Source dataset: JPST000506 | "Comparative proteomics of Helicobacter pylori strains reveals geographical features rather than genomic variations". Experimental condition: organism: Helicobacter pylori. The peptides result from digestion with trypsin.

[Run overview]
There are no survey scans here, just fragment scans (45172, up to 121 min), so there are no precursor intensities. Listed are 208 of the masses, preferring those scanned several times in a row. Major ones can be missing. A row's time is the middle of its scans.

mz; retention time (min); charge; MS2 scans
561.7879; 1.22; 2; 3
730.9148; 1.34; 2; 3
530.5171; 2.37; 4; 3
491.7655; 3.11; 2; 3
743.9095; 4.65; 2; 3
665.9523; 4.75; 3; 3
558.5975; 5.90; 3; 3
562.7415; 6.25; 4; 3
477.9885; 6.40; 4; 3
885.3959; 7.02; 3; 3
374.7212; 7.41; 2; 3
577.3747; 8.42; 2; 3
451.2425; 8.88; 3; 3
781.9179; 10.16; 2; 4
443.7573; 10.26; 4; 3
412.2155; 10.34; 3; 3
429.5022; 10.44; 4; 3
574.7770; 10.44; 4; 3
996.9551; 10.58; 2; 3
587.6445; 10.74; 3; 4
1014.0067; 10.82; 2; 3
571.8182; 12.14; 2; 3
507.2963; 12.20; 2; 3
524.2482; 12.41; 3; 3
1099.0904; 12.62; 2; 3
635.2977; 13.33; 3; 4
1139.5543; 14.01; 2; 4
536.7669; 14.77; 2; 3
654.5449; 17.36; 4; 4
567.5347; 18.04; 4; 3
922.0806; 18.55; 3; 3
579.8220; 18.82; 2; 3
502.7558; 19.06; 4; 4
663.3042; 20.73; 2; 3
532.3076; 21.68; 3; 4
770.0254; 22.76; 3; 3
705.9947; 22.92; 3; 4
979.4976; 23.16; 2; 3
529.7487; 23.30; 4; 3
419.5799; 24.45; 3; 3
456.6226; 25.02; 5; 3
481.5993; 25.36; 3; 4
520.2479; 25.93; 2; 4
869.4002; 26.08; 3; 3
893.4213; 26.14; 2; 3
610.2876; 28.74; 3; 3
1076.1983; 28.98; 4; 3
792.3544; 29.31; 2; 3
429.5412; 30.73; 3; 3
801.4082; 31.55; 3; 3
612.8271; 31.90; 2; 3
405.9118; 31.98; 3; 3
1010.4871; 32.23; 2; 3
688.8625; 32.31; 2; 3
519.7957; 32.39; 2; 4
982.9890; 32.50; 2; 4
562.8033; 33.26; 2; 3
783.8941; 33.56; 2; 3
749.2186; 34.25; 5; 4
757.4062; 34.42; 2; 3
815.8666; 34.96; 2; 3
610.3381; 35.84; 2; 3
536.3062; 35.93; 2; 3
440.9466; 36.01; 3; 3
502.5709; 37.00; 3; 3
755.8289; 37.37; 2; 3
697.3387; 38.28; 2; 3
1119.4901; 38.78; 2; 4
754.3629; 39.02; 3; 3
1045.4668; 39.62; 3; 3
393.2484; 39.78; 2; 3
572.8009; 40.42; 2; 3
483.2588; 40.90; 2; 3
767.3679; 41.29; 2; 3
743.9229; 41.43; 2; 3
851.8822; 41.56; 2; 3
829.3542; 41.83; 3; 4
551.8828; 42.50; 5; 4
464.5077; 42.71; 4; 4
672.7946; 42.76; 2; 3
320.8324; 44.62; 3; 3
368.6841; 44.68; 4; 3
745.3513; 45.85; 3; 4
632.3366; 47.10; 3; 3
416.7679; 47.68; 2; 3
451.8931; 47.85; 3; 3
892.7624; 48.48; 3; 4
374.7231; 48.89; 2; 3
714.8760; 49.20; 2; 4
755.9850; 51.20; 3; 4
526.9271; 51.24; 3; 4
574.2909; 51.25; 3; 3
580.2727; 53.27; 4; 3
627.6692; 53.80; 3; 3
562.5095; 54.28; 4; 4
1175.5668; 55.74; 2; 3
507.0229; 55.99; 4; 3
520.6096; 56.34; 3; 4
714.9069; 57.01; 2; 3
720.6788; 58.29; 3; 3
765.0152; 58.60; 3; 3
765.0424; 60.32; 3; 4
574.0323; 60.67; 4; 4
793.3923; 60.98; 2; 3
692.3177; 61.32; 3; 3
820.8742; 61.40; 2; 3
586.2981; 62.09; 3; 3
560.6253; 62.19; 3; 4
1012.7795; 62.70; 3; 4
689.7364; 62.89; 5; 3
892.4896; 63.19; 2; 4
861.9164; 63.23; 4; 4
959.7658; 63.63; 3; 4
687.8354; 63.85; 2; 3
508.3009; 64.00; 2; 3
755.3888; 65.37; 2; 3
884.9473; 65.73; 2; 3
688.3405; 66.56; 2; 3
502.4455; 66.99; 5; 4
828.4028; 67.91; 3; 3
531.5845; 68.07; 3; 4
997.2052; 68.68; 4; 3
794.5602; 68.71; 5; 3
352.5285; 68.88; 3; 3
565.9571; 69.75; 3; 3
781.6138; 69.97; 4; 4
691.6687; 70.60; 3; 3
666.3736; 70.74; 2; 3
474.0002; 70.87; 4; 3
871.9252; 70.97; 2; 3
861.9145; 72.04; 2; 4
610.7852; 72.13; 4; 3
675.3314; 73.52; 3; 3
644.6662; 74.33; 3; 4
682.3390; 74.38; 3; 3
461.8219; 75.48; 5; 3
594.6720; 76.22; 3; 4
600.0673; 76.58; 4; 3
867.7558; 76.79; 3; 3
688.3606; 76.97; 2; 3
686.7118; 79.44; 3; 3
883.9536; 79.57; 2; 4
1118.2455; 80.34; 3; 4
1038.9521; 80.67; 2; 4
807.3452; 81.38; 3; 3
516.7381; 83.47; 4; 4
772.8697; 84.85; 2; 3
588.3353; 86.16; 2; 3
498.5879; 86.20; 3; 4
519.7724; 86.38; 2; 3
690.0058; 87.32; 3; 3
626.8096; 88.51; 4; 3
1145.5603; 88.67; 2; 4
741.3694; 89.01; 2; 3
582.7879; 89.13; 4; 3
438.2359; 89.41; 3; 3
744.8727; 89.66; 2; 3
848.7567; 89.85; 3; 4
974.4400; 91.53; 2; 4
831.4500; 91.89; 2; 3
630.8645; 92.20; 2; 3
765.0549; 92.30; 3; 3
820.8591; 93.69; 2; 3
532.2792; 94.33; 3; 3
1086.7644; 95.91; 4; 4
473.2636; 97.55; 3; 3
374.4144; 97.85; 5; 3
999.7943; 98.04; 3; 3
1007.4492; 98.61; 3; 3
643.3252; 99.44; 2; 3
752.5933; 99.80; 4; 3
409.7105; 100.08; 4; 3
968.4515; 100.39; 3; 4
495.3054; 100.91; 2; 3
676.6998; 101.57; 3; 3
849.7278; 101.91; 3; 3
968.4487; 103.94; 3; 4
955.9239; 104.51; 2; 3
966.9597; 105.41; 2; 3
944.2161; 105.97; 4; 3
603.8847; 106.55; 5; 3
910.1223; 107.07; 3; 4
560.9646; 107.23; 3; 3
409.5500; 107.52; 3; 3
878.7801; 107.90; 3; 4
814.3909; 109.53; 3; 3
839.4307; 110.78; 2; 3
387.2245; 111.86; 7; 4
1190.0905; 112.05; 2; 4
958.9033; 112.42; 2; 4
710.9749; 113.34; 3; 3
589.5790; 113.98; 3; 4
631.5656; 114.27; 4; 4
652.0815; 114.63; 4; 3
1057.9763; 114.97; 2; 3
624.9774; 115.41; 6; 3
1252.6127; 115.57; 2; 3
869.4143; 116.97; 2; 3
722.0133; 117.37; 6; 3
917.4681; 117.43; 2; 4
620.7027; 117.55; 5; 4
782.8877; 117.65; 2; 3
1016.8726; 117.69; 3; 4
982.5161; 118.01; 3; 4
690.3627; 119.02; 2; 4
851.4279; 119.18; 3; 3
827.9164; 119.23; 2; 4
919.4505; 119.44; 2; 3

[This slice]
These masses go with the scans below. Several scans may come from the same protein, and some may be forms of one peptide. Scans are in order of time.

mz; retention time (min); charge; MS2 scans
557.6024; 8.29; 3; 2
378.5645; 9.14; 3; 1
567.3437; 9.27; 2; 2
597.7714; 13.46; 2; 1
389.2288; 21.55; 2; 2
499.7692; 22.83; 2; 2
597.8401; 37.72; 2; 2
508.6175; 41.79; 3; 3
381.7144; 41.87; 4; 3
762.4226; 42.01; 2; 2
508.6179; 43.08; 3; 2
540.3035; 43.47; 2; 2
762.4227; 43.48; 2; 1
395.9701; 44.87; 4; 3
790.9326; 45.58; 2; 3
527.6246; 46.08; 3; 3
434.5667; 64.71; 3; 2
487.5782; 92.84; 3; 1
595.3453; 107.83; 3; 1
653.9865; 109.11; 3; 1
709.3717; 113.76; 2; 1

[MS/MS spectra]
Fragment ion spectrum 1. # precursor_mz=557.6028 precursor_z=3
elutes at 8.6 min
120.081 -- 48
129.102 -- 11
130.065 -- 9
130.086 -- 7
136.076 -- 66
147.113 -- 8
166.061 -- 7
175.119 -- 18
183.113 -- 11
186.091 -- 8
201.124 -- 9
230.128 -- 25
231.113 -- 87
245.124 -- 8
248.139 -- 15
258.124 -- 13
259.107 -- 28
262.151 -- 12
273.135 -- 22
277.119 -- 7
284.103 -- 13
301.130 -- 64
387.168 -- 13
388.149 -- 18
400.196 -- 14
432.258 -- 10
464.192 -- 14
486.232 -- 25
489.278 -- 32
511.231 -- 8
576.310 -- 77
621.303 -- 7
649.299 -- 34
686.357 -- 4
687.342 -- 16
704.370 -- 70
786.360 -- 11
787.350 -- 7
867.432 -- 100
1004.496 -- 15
Ranked matches:
1. QFEVYHYQSGGISR, secure, 99%
Peak assignments:
m/z 175.119: y1
m/z 262.151: y2
m/z 432.258: y4
m/z 489.278: y5
m/z 576.310: y6
m/z 704.370: y7
m/z 867.432: y8
m/z 1004.496: y9
m/z 245.124: y2-NH3
m/z 686.357: y7-H2O
m/z 687.342: y7-NH3
m/z 258.124: b2-H2O
m/z 259.107: b2-NH3
m/z 387.168: b3-H2O
m/z 388.149: b3-NH3
m/z 486.232: b4-H2O
m/z 649.299: b5-H2O
m/z 786.360: b6-H2O
m/z 248.139: a2
m/z 183.113: internal-IS-H2O
m/z 201.124: internal-IS
m/z 273.135: internal-YH-CO
m/z 277.119: internal-FE
m/z 301.130: internal-YH
m/z 400.196: internal-VYH
m/z 464.192: internal-YHY
m/z 120.081: imm F
m/z 136.076: imm Y

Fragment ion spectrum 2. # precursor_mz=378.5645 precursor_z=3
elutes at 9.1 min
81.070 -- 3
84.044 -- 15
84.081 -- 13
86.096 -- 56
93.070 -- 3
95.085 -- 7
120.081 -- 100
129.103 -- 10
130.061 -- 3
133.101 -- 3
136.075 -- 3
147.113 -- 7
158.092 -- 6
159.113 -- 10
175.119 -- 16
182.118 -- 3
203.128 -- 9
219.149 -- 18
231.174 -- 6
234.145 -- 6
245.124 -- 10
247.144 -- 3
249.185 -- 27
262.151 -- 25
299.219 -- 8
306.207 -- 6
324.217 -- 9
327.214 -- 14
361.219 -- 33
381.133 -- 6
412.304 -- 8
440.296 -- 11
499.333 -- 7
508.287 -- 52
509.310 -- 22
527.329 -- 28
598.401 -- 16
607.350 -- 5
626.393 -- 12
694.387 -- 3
Ranked matches:
1. RAVISVFVSR, secure, 99%
Peak assignments:
m/z 175.119: y1
m/z 262.151: y2
m/z 361.219: y3
m/z 508.287: y4
m/z 607.350: y5
m/z 694.387: y6
m/z 327.214: b3
m/z 440.296: b4
m/z 527.329: b5
m/z 626.393: b6
m/z 158.092: y1-NH3
m/z 245.124: y2-NH3
m/z 299.219: a3
m/z 412.304: a4
m/z 499.333: a5
m/z 598.401: a6
m/z 219.149: internal-VF-CO
m/z 247.144: internal-VF
m/z 86.096: imm L/I
m/z 120.081: imm F

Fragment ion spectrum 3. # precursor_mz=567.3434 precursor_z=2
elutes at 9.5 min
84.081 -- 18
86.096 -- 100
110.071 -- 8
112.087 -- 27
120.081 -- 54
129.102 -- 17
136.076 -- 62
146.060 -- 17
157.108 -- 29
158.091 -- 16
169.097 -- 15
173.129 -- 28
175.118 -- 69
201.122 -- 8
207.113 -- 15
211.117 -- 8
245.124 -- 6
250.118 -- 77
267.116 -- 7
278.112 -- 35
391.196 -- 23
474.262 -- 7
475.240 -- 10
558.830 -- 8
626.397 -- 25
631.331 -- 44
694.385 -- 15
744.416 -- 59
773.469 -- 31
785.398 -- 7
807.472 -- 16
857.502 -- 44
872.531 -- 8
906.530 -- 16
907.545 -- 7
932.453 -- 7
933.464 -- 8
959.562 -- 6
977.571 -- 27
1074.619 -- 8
The same neutral mass as scan 2, in a different charge state and at about the same time. Recurring here: scan 2's b6, y1 and y6.
Ranked matches:
1. RAVISVFVSR, secure, 99%
Peak assignments:
m/z 175.118: y1
m/z 694.385: y6
m/z 807.472: y7
m/z 906.530: y8
m/z 977.571: y9
m/z 626.397: b6
m/z 773.469: b7
m/z 872.531: b8
m/z 959.562: b9
m/z 157.108: y1-H2O
m/z 158.091: y1-NH3
m/z 245.124: y2-NH3
m/z 211.117: b2-NH3
m/z 558.830: parent-NH3²⁺
m/z 173.129: internal-IS-CO
m/z 201.122: internal-IS
m/z 86.096: imm L/I
m/z 112.087: imm R-NH3
m/z 120.081: imm F
Probably co-isolated: NYLLGVHYR/2 at m/z 567.81, with b2 278.112, b3 391.196, y3 475.240, y5 631.331, y6 744.416

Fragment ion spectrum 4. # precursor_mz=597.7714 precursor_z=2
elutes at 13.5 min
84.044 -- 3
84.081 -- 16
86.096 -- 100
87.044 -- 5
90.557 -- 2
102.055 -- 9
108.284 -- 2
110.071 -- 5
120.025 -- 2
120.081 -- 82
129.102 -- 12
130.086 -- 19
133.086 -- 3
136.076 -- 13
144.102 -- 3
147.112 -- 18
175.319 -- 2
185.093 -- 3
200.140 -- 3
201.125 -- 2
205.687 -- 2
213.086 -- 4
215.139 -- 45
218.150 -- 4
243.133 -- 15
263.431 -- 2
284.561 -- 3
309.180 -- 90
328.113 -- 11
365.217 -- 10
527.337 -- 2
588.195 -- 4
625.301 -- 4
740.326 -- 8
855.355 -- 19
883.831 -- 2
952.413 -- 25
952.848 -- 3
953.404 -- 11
Ranked matches:
1. IEPDDMEFAK, secure, 99%
Peak assignments:
m/z 147.112: y1
m/z 218.150: y2
m/z 365.217: y3
m/z 625.301: y5
m/z 740.326: y6
m/z 855.355: y7
m/z 952.413: y8
m/z 243.133: b2
m/z 129.102: y1-H2O
m/z 130.086: y1-NH3
m/z 200.140: y2-H2O
m/z 201.125: y2-NH3
m/z 215.139: a2
m/z 185.093: internal-PD-CO
m/z 213.086: internal-PD
m/z 328.113: internal-PDD
m/z 588.195: internal-PDDME
m/z 84.044: imm E-H2O
m/z 84.081: imm K-NH3
m/z 86.096: imm L/I
m/z 102.055: imm E
m/z 120.081: imm F

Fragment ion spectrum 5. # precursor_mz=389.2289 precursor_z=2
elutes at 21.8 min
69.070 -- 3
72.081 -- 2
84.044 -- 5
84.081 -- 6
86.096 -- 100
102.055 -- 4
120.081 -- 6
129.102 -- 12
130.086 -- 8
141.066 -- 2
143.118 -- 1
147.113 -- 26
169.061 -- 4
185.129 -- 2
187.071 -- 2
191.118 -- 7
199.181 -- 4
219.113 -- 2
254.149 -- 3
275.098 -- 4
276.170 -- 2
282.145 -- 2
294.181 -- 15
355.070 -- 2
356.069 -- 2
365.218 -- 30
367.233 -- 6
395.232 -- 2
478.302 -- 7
Ranked matches:
1. EGLIAFK, secure, 99%
Peak assignments:
m/z 147.113: y1
m/z 294.181: y2
m/z 365.218: y3
m/z 478.302: y4
m/z 187.071: b2
m/z 129.102: y1-H2O
m/z 130.086: y1-NH3
m/z 276.170: y2-H2O
m/z 169.061: b2-H2O
m/z 282.145: b3-H2O
m/z 395.232: b4-H2O
m/z 102.055: a1
m/z 185.129: internal-IA
m/z 191.118: internal-AF-CO
m/z 219.113: internal-AF
m/z 84.044: imm E-H2O
m/z 84.081: imm K-NH3
m/z 86.096: imm L/I
m/z 120.081: imm F

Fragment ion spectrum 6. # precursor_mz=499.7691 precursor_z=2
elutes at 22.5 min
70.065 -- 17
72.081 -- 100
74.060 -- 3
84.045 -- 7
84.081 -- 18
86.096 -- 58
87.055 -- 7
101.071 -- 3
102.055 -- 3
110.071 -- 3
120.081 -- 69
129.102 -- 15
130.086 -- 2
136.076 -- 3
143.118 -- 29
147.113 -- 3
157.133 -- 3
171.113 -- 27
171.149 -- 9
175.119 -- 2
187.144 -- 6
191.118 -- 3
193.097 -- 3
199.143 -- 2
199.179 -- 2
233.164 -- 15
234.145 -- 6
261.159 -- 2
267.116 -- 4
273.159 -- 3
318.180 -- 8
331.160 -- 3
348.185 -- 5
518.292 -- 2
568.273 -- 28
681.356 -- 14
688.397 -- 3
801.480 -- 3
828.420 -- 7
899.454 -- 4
Ranked matches:
1. VAFLGYNSK, secure, 99%
Peak assignments:
m/z 147.113: y1
m/z 234.145: y2
m/z 348.185: y3
m/z 568.273: y5
m/z 681.356: y6
m/z 828.420: y7
m/z 899.454: y8
m/z 171.113: b2
m/z 318.180: b3
m/z 129.102: y1-H2O
m/z 130.086: y1-NH3
m/z 331.160: y3-NH3
m/z 143.118: a2
m/z 233.164: internal-FL-CO
m/z 261.159: internal-FL
m/z 72.081: imm V
m/z 84.081: imm K-NH3
m/z 86.096: imm L/I
m/z 87.055: imm N
m/z 120.081: imm F
m/z 136.076: imm Y

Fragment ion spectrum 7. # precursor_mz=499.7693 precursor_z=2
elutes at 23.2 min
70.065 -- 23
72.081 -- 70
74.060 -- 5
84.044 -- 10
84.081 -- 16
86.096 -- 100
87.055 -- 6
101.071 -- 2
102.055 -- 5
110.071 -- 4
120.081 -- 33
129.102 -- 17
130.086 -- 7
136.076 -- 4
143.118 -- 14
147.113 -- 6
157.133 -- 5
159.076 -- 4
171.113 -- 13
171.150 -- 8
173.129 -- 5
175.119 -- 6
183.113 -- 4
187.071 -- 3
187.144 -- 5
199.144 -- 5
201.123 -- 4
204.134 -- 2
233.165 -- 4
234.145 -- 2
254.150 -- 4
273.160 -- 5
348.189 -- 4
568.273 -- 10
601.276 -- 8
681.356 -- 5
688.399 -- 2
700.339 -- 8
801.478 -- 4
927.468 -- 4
The same precursor as scan 6. Shared peaks include scan 6's b2, y1, y2, y3, y5 and y6.
Ranked matches:
1. VAFLGYNSK, secure, 99%
Peak assignments:
m/z 147.113: y1
m/z 234.145: y2
m/z 348.189: y3
m/z 568.273: y5
m/z 681.356: y6
m/z 171.113: b2
m/z 129.102: y1-H2O
m/z 130.086: y1-NH3
m/z 143.118: a2
m/z 72.081: imm V
m/z 84.081: imm K-NH3
m/z 86.096: imm L/I
m/z 87.055: imm N
m/z 120.081: imm F
m/z 136.076: imm Y

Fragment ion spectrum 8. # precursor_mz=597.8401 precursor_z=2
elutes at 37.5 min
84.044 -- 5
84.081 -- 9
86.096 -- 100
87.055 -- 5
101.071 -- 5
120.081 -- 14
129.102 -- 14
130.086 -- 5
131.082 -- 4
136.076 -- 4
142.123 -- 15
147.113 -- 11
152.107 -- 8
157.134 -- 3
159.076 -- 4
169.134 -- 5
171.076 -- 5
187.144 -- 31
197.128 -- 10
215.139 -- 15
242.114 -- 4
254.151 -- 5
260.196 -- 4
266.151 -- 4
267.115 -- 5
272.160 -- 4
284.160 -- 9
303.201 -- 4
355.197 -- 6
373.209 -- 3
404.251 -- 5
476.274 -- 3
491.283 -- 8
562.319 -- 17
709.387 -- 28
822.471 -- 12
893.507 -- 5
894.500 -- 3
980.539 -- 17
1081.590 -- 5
Ranked matches:
1. LTSALFASTGVK, secure, 99%
Peak assignments:
m/z 147.113: y1
m/z 303.201: y3
m/z 404.251: y4
m/z 491.283: y5
m/z 562.319: y6
m/z 709.387: y7
m/z 355.197: y7²⁺
m/z 822.471: y8
m/z 893.507: y9
m/z 980.539: y10
m/z 1081.590: y11
m/z 215.139: b2
m/z 373.209: b4
m/z 129.102: y1-H2O
m/z 130.086: y1-NH3
m/z 197.128: b2-H2O
m/z 284.160: b3-H2O
m/z 187.144: a2
m/z 131.082: internal-SA-CO
m/z 159.076: internal-SA
m/z 254.151: internal-SAL-H2O
m/z 272.160: internal-SAL
m/z 84.081: imm K-NH3
m/z 86.096: imm L/I
m/z 120.081: imm F

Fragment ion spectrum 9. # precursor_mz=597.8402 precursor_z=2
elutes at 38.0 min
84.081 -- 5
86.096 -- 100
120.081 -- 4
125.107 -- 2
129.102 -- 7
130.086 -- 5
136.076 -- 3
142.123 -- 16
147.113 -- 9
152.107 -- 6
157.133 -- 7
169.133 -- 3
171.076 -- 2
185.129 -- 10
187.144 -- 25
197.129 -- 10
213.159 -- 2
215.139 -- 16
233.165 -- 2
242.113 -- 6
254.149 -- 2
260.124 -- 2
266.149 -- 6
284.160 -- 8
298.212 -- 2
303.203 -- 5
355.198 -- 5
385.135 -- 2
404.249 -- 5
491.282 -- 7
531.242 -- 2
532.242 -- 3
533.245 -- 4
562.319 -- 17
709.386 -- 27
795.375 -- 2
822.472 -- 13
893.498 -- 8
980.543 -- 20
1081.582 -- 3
Same precursor as scan 8. Recurring here: that scan's y4, y5, y6, y7, y7²⁺, y8, y10 and y11.
Ranked matches:
1. LTSALFASTGVK, secure, 99%
Peak assignments:
m/z 147.113: y1
m/z 303.203: y3
m/z 404.249: y4
m/z 491.282: y5
m/z 562.319: y6
m/z 709.386: y7
m/z 355.198: y7²⁺
m/z 822.472: y8
m/z 980.543: y10
m/z 1081.582: y11
m/z 215.139: b2
m/z 129.102: y1-H2O
m/z 130.086: y1-NH3
m/z 197.129: b2-H2O
m/z 284.160: b3-H2O
m/z 187.144: a2
m/z 157.133: internal-AL-CO
m/z 185.129: internal-AL
m/z 242.113: internal-TSA-H2O
m/z 260.124: internal-TSA
m/z 84.081: imm K-NH3
m/z 86.096: imm L/I
m/z 120.081: imm F

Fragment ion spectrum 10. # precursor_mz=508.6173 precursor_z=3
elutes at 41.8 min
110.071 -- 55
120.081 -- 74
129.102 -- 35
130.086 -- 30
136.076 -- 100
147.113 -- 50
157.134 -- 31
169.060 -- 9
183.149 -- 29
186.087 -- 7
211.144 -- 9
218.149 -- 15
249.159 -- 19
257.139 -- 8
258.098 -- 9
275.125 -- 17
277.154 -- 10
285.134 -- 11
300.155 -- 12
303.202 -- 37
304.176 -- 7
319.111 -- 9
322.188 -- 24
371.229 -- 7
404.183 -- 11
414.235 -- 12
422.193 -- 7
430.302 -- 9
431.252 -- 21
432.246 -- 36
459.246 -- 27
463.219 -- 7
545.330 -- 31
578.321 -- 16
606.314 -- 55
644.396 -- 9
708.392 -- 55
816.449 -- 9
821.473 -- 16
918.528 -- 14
Ranked matches:
1. ALHHFPLYIEGVK, secure, 99%
Peak assignments:
m/z 147.113: y1
m/z 303.202: y3
m/z 432.246: y4
m/z 545.330: y5
m/z 708.392: y6
m/z 821.473: y7
m/z 918.528: y8
m/z 322.188: b3
m/z 459.246: b4
m/z 606.314: b5
m/z 816.449: b7
m/z 129.102: y1-H2O
m/z 130.086: y1-NH3
m/z 414.235: y4-H2O
m/z 304.176: b3-H2O
m/z 157.134: a2
m/z 431.252: a4
m/z 578.321: a5
m/z 183.149: internal-PL-CO
m/z 211.144: internal-PL
m/z 249.159: internal-LY-CO
m/z 257.139: internal-HF-CO
m/z 275.125: internal-HH
m/z 277.154: internal-LY
m/z 285.134: internal-HF
m/z 300.155: internal-IEG
m/z 422.193: internal-HHF
m/z 463.219: internal-YIEG
m/z 110.071: imm H
m/z 120.081: imm F
m/z 136.076: imm Y

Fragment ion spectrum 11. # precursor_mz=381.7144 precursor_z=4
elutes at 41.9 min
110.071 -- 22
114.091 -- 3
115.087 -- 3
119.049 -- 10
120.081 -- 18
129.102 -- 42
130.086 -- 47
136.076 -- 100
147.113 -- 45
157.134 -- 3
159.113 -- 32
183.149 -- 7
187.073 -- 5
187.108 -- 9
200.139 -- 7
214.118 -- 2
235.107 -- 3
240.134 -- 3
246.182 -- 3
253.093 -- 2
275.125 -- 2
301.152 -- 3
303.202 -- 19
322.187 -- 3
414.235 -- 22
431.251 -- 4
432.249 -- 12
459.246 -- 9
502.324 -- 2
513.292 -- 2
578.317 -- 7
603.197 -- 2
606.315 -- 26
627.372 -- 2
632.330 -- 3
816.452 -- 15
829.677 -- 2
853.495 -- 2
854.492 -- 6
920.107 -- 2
The same neutral mass as scan 10, at another charge and at about the same time. Shared peaks include scan 10's b3, b4, b5, b7, y1, y3 and y4.
Ranked matches:
1. ALHHFPLYIEGVK, secure, 99%
Peak assignments:
m/z 147.113: y1
m/z 246.182: y2
m/z 303.202: y3
m/z 432.249: y4
m/z 322.187: b3
m/z 459.246: b4
m/z 606.315: b5
m/z 816.452: b7
m/z 129.102: y1-H2O
m/z 130.086: y1-NH3
m/z 414.235: y4-H2O
m/z 157.134: a2
m/z 431.251: a4
m/z 578.317: a5
m/z 187.073: internal-EG
m/z 275.125: internal-HH
m/z 110.071: imm H
m/z 120.081: imm F
m/z 136.076: imm Y

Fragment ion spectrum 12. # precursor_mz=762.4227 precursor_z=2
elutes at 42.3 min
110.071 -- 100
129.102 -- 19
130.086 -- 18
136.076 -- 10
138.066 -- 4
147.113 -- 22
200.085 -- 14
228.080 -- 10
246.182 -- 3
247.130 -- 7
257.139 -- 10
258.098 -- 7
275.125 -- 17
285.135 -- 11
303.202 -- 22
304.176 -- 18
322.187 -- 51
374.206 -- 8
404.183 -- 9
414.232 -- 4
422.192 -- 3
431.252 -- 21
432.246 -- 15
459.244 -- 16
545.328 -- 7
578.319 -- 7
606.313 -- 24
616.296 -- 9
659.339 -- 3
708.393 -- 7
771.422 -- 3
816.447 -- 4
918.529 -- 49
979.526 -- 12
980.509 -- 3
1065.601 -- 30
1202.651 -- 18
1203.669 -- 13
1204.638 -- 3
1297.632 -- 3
The same neutral mass as scan 10, at another charge and at about the same time. The peaks in common include that scan's b5, b7, y1, y3, y4, y5, y6 and y8.
Ranked matches:
1. ALHHFPLYIEGVK, secure, 99%
Peak assignments:
m/z 147.113: y1
m/z 246.182: y2
m/z 303.202: y3
m/z 432.246: y4
m/z 545.328: y5
m/z 708.393: y6
m/z 918.529: y8
m/z 1065.601: y9
m/z 1202.651: y10
m/z 322.187: b3
m/z 459.244: b4
m/z 606.313: b5
m/z 816.447: b7
m/z 979.526: b8
m/z 129.102: y1-H2O
m/z 130.086: y1-NH3
m/z 414.232: y4-H2O
m/z 304.176: b3-H2O
m/z 431.252: a4
m/z 578.319: a5
m/z 247.130: internal-HH-CO
m/z 257.139: internal-HF-CO
m/z 275.125: internal-HH
m/z 285.135: internal-HF
m/z 374.206: internal-PLY
m/z 422.192: internal-HHF
m/z 110.071: imm H
m/z 136.076: imm Y

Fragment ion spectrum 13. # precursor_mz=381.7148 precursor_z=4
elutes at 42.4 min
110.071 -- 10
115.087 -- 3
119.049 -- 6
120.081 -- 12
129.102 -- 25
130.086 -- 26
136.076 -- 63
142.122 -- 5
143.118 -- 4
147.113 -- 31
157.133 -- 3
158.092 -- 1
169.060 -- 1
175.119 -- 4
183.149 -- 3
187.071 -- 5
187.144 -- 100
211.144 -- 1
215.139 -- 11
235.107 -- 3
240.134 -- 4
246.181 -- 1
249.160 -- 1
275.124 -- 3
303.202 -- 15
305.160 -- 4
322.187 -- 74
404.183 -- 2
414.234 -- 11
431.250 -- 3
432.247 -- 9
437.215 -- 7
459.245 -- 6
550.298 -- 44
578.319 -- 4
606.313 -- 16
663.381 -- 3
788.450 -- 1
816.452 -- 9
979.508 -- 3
The same neutral mass as scan 10, in a different charge state. Shared peaks include scan 10's b3, b4, b5, b7, y1, y3 and y4.
Ranked matches:
1. ALHHFPLYIEGVK, secure, 99%
Peak assignments:
m/z 147.113: y1
m/z 246.181: y2
m/z 303.202: y3
m/z 432.247: y4
m/z 322.187: b3
m/z 459.245: b4
m/z 606.313: b5
m/z 816.452: b7
m/z 979.508: b8
m/z 129.102: y1-H2O
m/z 130.086: y1-NH3
m/z 414.234: y4-H2O
m/z 157.133: a2
m/z 431.250: a4
m/z 578.319: a5
m/z 788.450: a7
m/z 169.060: internal-EG-H2O
m/z 183.149: internal-PL-CO
m/z 187.071: internal-EG
m/z 211.144: internal-PL
m/z 275.124: internal-HH
m/z 110.071: imm H
m/z 120.081: imm F
m/z 136.076: imm Y

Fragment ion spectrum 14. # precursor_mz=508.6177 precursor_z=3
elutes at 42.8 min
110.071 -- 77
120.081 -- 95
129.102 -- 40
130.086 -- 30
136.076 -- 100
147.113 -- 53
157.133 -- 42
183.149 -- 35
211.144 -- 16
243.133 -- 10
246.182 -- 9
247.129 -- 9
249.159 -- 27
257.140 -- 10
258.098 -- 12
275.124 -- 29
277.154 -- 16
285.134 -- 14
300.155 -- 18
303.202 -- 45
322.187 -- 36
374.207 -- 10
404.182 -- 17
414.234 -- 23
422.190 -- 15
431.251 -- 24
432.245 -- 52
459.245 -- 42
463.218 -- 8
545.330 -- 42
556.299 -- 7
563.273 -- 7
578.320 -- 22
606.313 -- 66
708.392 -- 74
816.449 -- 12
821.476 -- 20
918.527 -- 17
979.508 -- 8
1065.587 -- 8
The same neutral mass as scan 12, in a different charge state. Recurring here: that scan's y1, y2, y3, y4, y5, y6, y8 and y9.
Ranked matches:
1. ALHHFPLYIEGVK, secure, 99%
Peak assignments:
m/z 147.113: y1
m/z 246.182: y2
m/z 303.202: y3
m/z 432.245: y4
m/z 545.330: y5
m/z 708.392: y6
m/z 821.476: y7
m/z 918.527: y8
m/z 1065.587: y9
m/z 322.187: b3
m/z 459.245: b4
m/z 606.313: b5
m/z 816.449: b7
m/z 979.508: b8
m/z 129.102: y1-H2O
m/z 130.086: y1-NH3
m/z 414.234: y4-H2O
m/z 157.133: a2
m/z 431.251: a4
m/z 578.320: a5
m/z 183.149: internal-PL-CO
m/z 211.144: internal-PL
m/z 243.133: internal-IE
m/z 247.129: internal-HH-CO
m/z 249.159: internal-LY-CO
m/z 257.140: internal-HF-CO
m/z 275.124: internal-HH
m/z 277.154: internal-LY
m/z 285.134: internal-HF
m/z 300.155: internal-IEG
m/z 374.207: internal-PLY
m/z 422.190: internal-HHF
m/z 463.218: internal-YIEG
m/z 110.071: imm H
m/z 120.081: imm F
m/z 136.076: imm Y

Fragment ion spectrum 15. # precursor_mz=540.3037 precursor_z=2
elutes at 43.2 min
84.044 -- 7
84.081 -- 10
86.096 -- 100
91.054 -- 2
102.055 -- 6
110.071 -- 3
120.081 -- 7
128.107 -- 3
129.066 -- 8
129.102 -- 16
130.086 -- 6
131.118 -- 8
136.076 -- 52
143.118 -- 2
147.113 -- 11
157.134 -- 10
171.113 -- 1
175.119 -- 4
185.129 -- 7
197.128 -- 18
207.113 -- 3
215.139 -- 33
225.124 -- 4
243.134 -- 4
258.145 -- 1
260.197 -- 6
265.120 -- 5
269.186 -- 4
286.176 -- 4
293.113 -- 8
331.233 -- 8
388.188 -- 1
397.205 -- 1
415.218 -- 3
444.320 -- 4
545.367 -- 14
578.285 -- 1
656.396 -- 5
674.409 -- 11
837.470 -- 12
Ranked matches:
1. EIYETLALK, secure, 99%
Peak assignments:
m/z 147.113: y1
m/z 260.197: y2
m/z 331.233: y3
m/z 444.320: y4
m/z 545.367: y5
m/z 674.409: y6
m/z 837.470: y7
m/z 243.134: b2
m/z 129.102: y1-H2O
m/z 130.086: y1-NH3
m/z 656.396: y6-H2O
m/z 225.124: b2-H2O
m/z 388.188: b3-H2O
m/z 102.055: a1
m/z 215.139: a2
m/z 157.134: internal-LA-CO
m/z 185.129: internal-LA
m/z 265.120: internal-YE-CO
m/z 286.176: internal-TLA
m/z 293.113: internal-YE
m/z 415.218: internal-ETLA
m/z 84.044: imm E-H2O
m/z 84.081: imm K-NH3
m/z 86.096: imm L/I
m/z 136.076: imm Y

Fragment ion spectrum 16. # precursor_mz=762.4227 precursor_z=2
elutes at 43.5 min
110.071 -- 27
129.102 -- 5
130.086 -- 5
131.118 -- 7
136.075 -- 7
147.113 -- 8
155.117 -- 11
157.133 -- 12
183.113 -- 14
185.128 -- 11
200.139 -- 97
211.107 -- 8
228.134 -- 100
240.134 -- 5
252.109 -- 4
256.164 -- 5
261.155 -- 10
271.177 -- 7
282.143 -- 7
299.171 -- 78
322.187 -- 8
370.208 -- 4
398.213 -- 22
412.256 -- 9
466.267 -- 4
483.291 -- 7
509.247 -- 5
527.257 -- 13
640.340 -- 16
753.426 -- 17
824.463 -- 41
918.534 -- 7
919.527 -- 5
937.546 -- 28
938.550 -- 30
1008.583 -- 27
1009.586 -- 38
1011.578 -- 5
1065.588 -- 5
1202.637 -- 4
Same precursor as scan 12. Recurring here: that scan's b3, y1, y8, y9 and y10.
Ranked matches:
1. ALHHFPLYIEGVK, probable, 90%
Peak assignments:
m/z 147.113: y1
m/z 918.534: y8
m/z 1065.588: y9
m/z 1202.637: y10
m/z 185.128: b2
m/z 322.187: b3
m/z 129.102: y1-H2O
m/z 130.086: y1-NH3
m/z 157.133: a2
m/z 753.426: parent-H2O²⁺
m/z 110.071: imm H
m/z 136.075: imm Y

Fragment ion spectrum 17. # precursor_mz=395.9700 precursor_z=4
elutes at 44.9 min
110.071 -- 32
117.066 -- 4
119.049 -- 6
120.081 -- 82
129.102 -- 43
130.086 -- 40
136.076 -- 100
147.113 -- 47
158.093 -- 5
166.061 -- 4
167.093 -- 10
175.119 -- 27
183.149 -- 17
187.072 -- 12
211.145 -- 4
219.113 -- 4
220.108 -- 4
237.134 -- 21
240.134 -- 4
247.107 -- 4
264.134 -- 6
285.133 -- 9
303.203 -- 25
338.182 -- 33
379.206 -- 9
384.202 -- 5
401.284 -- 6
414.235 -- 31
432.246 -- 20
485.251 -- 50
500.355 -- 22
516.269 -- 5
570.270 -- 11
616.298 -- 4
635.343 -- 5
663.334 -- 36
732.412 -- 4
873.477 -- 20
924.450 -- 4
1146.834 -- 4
Against scan 14, the neutral mass is about 57.02 Da heavier. The peaks in common include scan 14's y1, y3 and y4. Moved by the same mass: scan 14's b3 to 379.206, b4 to 516.269, b5 to 663.334, b7 to 873.477.
Ranked matches:
1. (cam)-ALHHFPLYIEGVK, favoured, 70%
Peak assignments:
m/z 147.113: y1
m/z 303.203: y3
m/z 432.246: y4
m/z 379.206: b3
m/z 516.269: b4
m/z 663.334: b5
m/z 873.477: b7
m/z 129.102: y1-H2O
m/z 130.086: y1-NH3
m/z 414.235: y4-H2O
m/z 635.343: a5
m/z 183.149: internal-PL-CO
m/z 187.072: internal-EG
m/z 211.145: internal-PL
m/z 285.133: internal-HF
m/z 110.071: imm H
m/z 120.081: imm F
m/z 136.076: imm Y

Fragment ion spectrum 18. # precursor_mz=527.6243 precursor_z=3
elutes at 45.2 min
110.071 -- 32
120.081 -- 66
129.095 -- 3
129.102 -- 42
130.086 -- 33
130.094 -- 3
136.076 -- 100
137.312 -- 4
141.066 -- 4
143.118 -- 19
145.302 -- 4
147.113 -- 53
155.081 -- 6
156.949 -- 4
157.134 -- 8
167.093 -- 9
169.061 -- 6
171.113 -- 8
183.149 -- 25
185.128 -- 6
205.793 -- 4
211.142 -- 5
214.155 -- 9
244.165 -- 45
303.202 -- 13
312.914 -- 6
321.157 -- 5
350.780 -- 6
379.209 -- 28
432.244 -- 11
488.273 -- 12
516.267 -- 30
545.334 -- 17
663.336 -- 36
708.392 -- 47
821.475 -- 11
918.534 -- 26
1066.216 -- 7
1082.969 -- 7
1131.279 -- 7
Ranked matches:
1. ALH(cam)HFPLYIEGVK, uncertain, 45%
2. (cam)-ALHHFPLYIEGVK, outside chance, 30%
The doubt is over which residue is modified.
Peak assignments (first sequence):
m/z 147.113: y1
m/z 303.202: y3
m/z 432.244: y4
m/z 545.334: y5
m/z 708.392: y6
m/z 821.475: y7
m/z 918.534: y8
m/z 185.128: b2
m/z 379.209: b3
m/z 516.267: b4
m/z 663.336: b5
m/z 129.102: y1-H2O
m/z 130.086: y1-NH3
m/z 157.134: a2
m/z 488.273: a4
m/z 183.149: internal-PL-CO
m/z 211.142: internal-PL
m/z 110.071: imm H
m/z 120.081: imm F
m/z 136.076: imm Y

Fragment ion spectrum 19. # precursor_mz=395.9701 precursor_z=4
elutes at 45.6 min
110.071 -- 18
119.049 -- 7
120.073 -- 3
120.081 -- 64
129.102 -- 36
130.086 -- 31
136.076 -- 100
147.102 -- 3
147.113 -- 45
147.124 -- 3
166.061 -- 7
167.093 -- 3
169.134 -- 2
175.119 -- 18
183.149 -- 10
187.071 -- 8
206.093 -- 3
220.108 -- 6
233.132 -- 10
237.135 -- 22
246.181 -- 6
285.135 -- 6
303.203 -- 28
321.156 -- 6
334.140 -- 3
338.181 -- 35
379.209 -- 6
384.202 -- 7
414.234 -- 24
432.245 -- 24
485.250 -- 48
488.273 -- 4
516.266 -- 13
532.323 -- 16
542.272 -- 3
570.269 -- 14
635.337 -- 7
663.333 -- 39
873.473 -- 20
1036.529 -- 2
Relative to scan 14, this peptide measures about 57.02 Da heavier. The peaks in common include that scan's y1, y2, y3 and y4. Shifted by that mass: scan 14's b3 to 379.209, b4 to 516.266, b5 to 663.333, b7 to 873.473, b8 to 1036.529.
Ranked matches:
1. (cam)-ALHHFPLYIEGVK, favoured, 70%
Peak assignments:
m/z 147.113: y1
m/z 246.181: y2
m/z 303.203: y3
m/z 432.245: y4
m/z 379.209: b3
m/z 516.266: b4
m/z 663.333: b5
m/z 873.473: b7
m/z 1036.529: b8
m/z 129.102: y1-H2O
m/z 130.086: y1-NH3
m/z 414.234: y4-H2O
m/z 488.273: a4
m/z 635.337: a5
m/z 187.071: internal-EG
m/z 285.135: internal-HF
m/z 110.071: imm H
m/z 120.081: imm F
m/z 136.076: imm Y

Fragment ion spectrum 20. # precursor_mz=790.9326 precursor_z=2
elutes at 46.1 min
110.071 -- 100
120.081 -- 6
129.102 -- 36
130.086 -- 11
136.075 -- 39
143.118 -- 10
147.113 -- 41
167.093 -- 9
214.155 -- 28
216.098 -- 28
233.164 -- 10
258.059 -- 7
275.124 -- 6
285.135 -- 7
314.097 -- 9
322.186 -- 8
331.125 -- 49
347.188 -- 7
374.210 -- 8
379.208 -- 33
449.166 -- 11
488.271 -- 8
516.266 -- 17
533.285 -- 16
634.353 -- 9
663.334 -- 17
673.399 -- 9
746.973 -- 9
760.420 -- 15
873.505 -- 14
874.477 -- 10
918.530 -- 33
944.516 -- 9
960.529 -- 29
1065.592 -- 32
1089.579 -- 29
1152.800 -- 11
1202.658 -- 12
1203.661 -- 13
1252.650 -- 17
Ranked matches:
1. (cam)-ALHHFPLYIEGVK, outside chance, 20%
2. ALH(cam)HFPLYIEGVK, outside chance, 20%
The doubt is over which residue is modified.
Peak assignments (first sequence):
m/z 147.113: y1
m/z 918.530: y8
m/z 1065.592: y9
m/z 1202.658: y10
m/z 379.208: b3
m/z 516.266: b4
m/z 663.334: b5
m/z 129.102: y1-H2O
m/z 130.086: y1-NH3
m/z 214.155: a2
m/z 488.271: a4
m/z 275.124: internal-HH
m/z 285.135: internal-HF
m/z 374.210: internal-PLY
m/z 110.071: imm H
m/z 120.081: imm F
m/z 136.075: imm Y
m/z 1203.661: y10 M+1

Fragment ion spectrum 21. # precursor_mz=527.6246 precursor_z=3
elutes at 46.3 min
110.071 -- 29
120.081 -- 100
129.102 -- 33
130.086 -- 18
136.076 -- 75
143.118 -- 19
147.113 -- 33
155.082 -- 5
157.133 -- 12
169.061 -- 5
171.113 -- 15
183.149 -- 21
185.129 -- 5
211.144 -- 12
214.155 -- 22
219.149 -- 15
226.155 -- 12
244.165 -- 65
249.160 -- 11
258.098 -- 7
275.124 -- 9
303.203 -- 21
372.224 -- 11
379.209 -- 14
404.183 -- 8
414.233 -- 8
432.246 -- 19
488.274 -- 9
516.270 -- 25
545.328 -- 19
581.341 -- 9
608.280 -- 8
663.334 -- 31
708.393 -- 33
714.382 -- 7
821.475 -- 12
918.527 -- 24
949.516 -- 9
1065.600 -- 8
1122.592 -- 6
Ranked matches:
1. ALH(cam)HFPLYIEGVK, uncertain, 40%
2. (cam)-ALHHFPLYIEGVK, outside chance, 30%
The doubt is over which residue is modified.
Peak assignments (first sequence):
m/z 147.113: y1
m/z 303.203: y3
m/z 432.246: y4
m/z 545.328: y5
m/z 708.393: y6
m/z 821.475: y7
m/z 918.527: y8
m/z 1065.600: y9
m/z 185.129: b2
m/z 379.209: b3
m/z 516.270: b4
m/z 663.334: b5
m/z 129.102: y1-H2O
m/z 130.086: y1-NH3
m/z 414.233: y4-H2O
m/z 157.133: a2
m/z 488.274: a4
m/z 183.149: internal-PL-CO
m/z 211.144: internal-PL
m/z 110.071: imm H
m/z 120.081: imm F
m/z 136.076: imm Y

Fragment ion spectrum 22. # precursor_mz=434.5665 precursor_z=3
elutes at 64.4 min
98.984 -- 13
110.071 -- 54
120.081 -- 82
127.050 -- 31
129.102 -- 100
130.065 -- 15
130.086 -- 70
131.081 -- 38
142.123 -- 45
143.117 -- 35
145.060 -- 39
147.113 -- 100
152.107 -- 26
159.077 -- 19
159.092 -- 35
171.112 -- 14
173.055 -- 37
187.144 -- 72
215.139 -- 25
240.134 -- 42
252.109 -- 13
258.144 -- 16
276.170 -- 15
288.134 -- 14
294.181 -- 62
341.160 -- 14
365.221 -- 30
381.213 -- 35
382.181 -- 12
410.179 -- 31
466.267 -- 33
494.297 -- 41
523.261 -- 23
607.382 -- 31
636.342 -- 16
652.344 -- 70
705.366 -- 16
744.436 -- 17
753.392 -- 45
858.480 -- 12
Ranked matches:
1. DGLSANHILSFK, secure, 99%
Peak assignments:
m/z 147.113: y1
m/z 294.181: y2
m/z 381.213: y3
m/z 494.297: y4
m/z 607.382: y5
m/z 744.436: y6
m/z 858.480: y7
m/z 173.055: b2
m/z 129.102: y1-H2O
m/z 130.086: y1-NH3
m/z 276.170: y2-H2O
m/z 145.060: a2
m/z 258.144: a3
m/z 131.081: internal-SA-CO
m/z 143.117: internal-GL-CO
m/z 159.077: internal-SA
m/z 171.112: internal-GL
m/z 252.109: internal-NH
m/z 410.179: internal-SANH
m/z 110.071: imm H
m/z 120.081: imm F
Probably co-isolated: LTWTAFK/2 at m/z 433.74, with b2 215.139, y3 365.221, y4 466.267, y5 652.344, y6 753.392

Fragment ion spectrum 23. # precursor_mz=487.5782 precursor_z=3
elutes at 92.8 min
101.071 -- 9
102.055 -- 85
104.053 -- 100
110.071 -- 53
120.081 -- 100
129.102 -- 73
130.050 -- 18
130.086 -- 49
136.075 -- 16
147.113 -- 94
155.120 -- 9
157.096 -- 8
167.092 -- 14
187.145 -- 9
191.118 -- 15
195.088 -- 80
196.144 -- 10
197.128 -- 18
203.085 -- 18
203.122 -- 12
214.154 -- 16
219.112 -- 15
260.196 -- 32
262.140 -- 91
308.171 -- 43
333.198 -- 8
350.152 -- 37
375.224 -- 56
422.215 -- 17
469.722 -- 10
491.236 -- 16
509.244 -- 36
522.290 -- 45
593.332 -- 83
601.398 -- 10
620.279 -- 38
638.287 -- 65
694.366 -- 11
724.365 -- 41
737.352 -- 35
Ranked matches:
1. GHLNSEVMAFIDK, secure, 99%
Peak assignments:
m/z 147.113: y1
m/z 262.140: y2
m/z 375.224: y3
m/z 522.290: y4
m/z 593.332: y5
m/z 724.365: y6
m/z 195.088: b2
m/z 308.171: b3
m/z 422.215: b4
m/z 509.244: b5
m/z 638.287: b6
m/z 737.352: b7
m/z 129.102: y1-H2O
m/z 130.086: y1-NH3
m/z 491.236: b5-H2O
m/z 620.279: b6-H2O
m/z 167.092: a2
m/z 191.118: internal-AF-CO
m/z 203.085: internal-MA
m/z 219.112: internal-AF
m/z 350.152: internal-MAF
m/z 102.055: imm E
m/z 104.053: imm M
m/z 110.071: imm H
m/z 120.081: imm F

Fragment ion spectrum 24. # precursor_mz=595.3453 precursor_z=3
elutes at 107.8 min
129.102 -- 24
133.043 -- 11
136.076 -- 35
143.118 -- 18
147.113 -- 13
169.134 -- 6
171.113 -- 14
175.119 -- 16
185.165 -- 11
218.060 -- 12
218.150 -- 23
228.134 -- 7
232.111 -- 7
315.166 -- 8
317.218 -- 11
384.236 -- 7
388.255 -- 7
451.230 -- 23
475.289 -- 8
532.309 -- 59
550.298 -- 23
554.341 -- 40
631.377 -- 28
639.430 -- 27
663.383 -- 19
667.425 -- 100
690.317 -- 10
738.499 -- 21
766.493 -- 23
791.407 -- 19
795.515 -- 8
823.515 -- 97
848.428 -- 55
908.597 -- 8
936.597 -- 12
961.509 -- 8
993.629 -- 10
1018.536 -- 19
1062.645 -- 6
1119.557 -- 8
Ranked matches:
1. RLNIGLVGLGC(cam)VGSAVAK, secure, 99%
Peak assignments:
m/z 147.113: y1
m/z 218.150: y2
m/z 317.218: y3
m/z 388.255: y4
m/z 475.289: y5
m/z 532.309: y6
m/z 631.377: y7
m/z 791.407: y8
m/z 848.428: y9
m/z 961.509: y10
m/z 1018.536: y11
m/z 384.236: b3
m/z 554.341: b5
m/z 667.425: b6
m/z 766.493: b7
m/z 823.515: b8
m/z 936.597: b9
m/z 993.629: b10
m/z 129.102: y1-H2O
m/z 550.298: y12-H2O²⁺
m/z 639.430: a6
m/z 738.499: a7
m/z 795.515: a8
m/z 143.118: internal-IG-CO
m/z 171.113: internal-IG
m/z 218.060: internal-GC(cam)
m/z 228.134: internal-LN
m/z 315.166: internal-VGSA
m/z 133.043: imm C(cam)

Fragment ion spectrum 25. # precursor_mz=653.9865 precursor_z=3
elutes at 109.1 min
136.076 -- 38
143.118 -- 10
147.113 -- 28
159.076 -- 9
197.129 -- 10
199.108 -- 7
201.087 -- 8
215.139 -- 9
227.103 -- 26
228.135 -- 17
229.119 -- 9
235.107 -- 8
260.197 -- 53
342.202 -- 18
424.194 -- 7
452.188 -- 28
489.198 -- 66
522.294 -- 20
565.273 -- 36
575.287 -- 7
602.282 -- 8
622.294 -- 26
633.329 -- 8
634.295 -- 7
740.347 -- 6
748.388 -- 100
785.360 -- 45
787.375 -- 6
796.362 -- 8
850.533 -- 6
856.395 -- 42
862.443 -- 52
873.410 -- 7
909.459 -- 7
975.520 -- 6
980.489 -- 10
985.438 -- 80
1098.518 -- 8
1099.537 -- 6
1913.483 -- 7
Ranked matches:
1. DAQHLGYAELNPEFDIK, secure, 99%
Peak assignments:
m/z 147.113: y1
m/z 260.197: y2
m/z 522.294: y4
m/z 748.388: y6
m/z 975.520: y8
m/z 452.188: b4
m/z 565.273: b5
m/z 622.294: b6
m/z 785.360: b7
m/z 856.395: b8
m/z 985.438: b9
m/z 1098.518: b10
m/z 633.329: y5-H2O
m/z 159.076: a2
m/z 424.194: a4
m/z 199.108: internal-PE-CO
m/z 201.087: internal-AE
m/z 227.103: internal-PE
m/z 228.135: internal-LN
m/z 229.119: internal-DI
m/z 235.107: internal-YA
m/z 489.198: internal-PEFD
m/z 602.282: internal-PEFDI
m/z 136.076: imm Y

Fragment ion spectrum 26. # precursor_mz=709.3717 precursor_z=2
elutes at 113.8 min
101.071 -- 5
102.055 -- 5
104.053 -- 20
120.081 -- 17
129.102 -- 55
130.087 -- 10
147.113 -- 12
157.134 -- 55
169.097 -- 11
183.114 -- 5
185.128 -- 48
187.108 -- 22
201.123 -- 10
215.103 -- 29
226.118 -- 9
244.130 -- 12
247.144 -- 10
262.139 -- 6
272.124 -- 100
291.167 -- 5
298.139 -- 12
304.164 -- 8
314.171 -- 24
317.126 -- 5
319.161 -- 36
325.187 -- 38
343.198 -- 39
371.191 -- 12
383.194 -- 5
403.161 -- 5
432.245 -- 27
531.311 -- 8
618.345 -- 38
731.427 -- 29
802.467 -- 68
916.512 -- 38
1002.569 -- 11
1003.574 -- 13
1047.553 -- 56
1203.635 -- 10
Ranked matches:
1. VDGVMNAISVIGDK, secure, 99%
Peak assignments:
m/z 147.113: y1
m/z 262.139: y2
m/z 319.161: y3
m/z 432.245: y4
m/z 531.311: y5
m/z 618.345: y6
m/z 731.427: y7
m/z 802.467: y8
m/z 916.512: y9
m/z 1047.553: y10
m/z 1203.635: y12
m/z 215.103: b2
m/z 272.124: b3
m/z 371.191: b4
m/z 129.102: y1-H2O
m/z 130.087: y1-NH3
m/z 187.108: a2
m/z 244.130: a3
m/z 343.198: a4
m/z 157.134: internal-AI-CO
m/z 183.114: internal-IS-H2O
m/z 185.128: internal-AI
m/z 201.123: internal-IS
m/z 317.126: internal-MNA
m/z 403.161: internal-DGVM
m/z 104.053: imm M

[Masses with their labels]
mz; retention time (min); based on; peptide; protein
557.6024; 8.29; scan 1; QFEVYHYQSGGISR; phosphoglycolate phosphatase (A0A2T6SQZ3)
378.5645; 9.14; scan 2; RAVISVFVSR; tal
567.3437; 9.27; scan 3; RAVISVFVSR; tal
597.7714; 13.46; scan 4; IEPDDMEFAK; hom
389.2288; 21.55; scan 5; EGLIAFK; tal
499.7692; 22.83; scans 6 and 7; VAFLGYNSK; phosphoglycolate phosphatase (A0A2T6SQZ3)
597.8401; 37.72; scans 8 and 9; LTSALFASTGVK; a variant or close relative of tal
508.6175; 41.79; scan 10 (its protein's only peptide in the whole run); ALHHFPLYIEGVK; rplO (rests on one peptide)
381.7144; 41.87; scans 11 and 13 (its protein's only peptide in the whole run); ALHHFPLYIEGVK; rplO (rests on one peptide)
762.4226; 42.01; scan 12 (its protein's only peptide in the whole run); ALHHFPLYIEGVK; rplO (rests on one peptide)
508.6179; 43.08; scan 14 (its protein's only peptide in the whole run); ALHHFPLYIEGVK; rplO (rests on one peptide)
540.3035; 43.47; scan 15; EIYETLALK; tal
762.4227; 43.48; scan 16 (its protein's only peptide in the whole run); ALHHFPLYIEGVK; rplO (rests on one peptide)
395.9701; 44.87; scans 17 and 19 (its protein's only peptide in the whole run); (cam)-ALHHFPLYIEGVK (uncertain); rplO, if the peptide is right (rests on one peptide)
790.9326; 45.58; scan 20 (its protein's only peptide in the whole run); (cam)-ALHHFPLYIEGVK (only a guess); rplO, if the peptide is right (rests on one peptide)
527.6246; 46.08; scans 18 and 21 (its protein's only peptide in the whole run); ALH(cam)HFPLYIEGVK (only a guess); rplO, if the peptide is right (rests on one peptide)
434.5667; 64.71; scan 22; DGLSANHILSFK; hom
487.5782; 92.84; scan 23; GHLNSEVMAFIDK; phosphoglycolate phosphatase (A0A2T6SQZ3)
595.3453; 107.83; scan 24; RLNIGLVGLGC(cam)VGSAVAK; hom
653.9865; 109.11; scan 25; DAQHLGYAELNPEFDIK; hom
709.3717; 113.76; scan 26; VDGVMNAISVIGDK; hom

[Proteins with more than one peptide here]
- Scans 1, 6, 7 and 23: 3 peptides of phosphoglycolate phosphatase (C2R92_05070, A0A2T6SQZ3). These scans cover residues 42-55, 95-107 and 184-192 of its 222 residues.
- Scans 2, 3, 5, 8, 9 and 15: 4 peptides of Transaldolase (tal, Q9ZJC5) or of its close relatives.
- Scans 4, 22, 24, 25 and 26: 5 peptides of Homoserine dehydrogenase (hom, P56429). These scans cover residues 4-21, 140-151, 178-194, 227-236 and 273-286 of its 421 residues.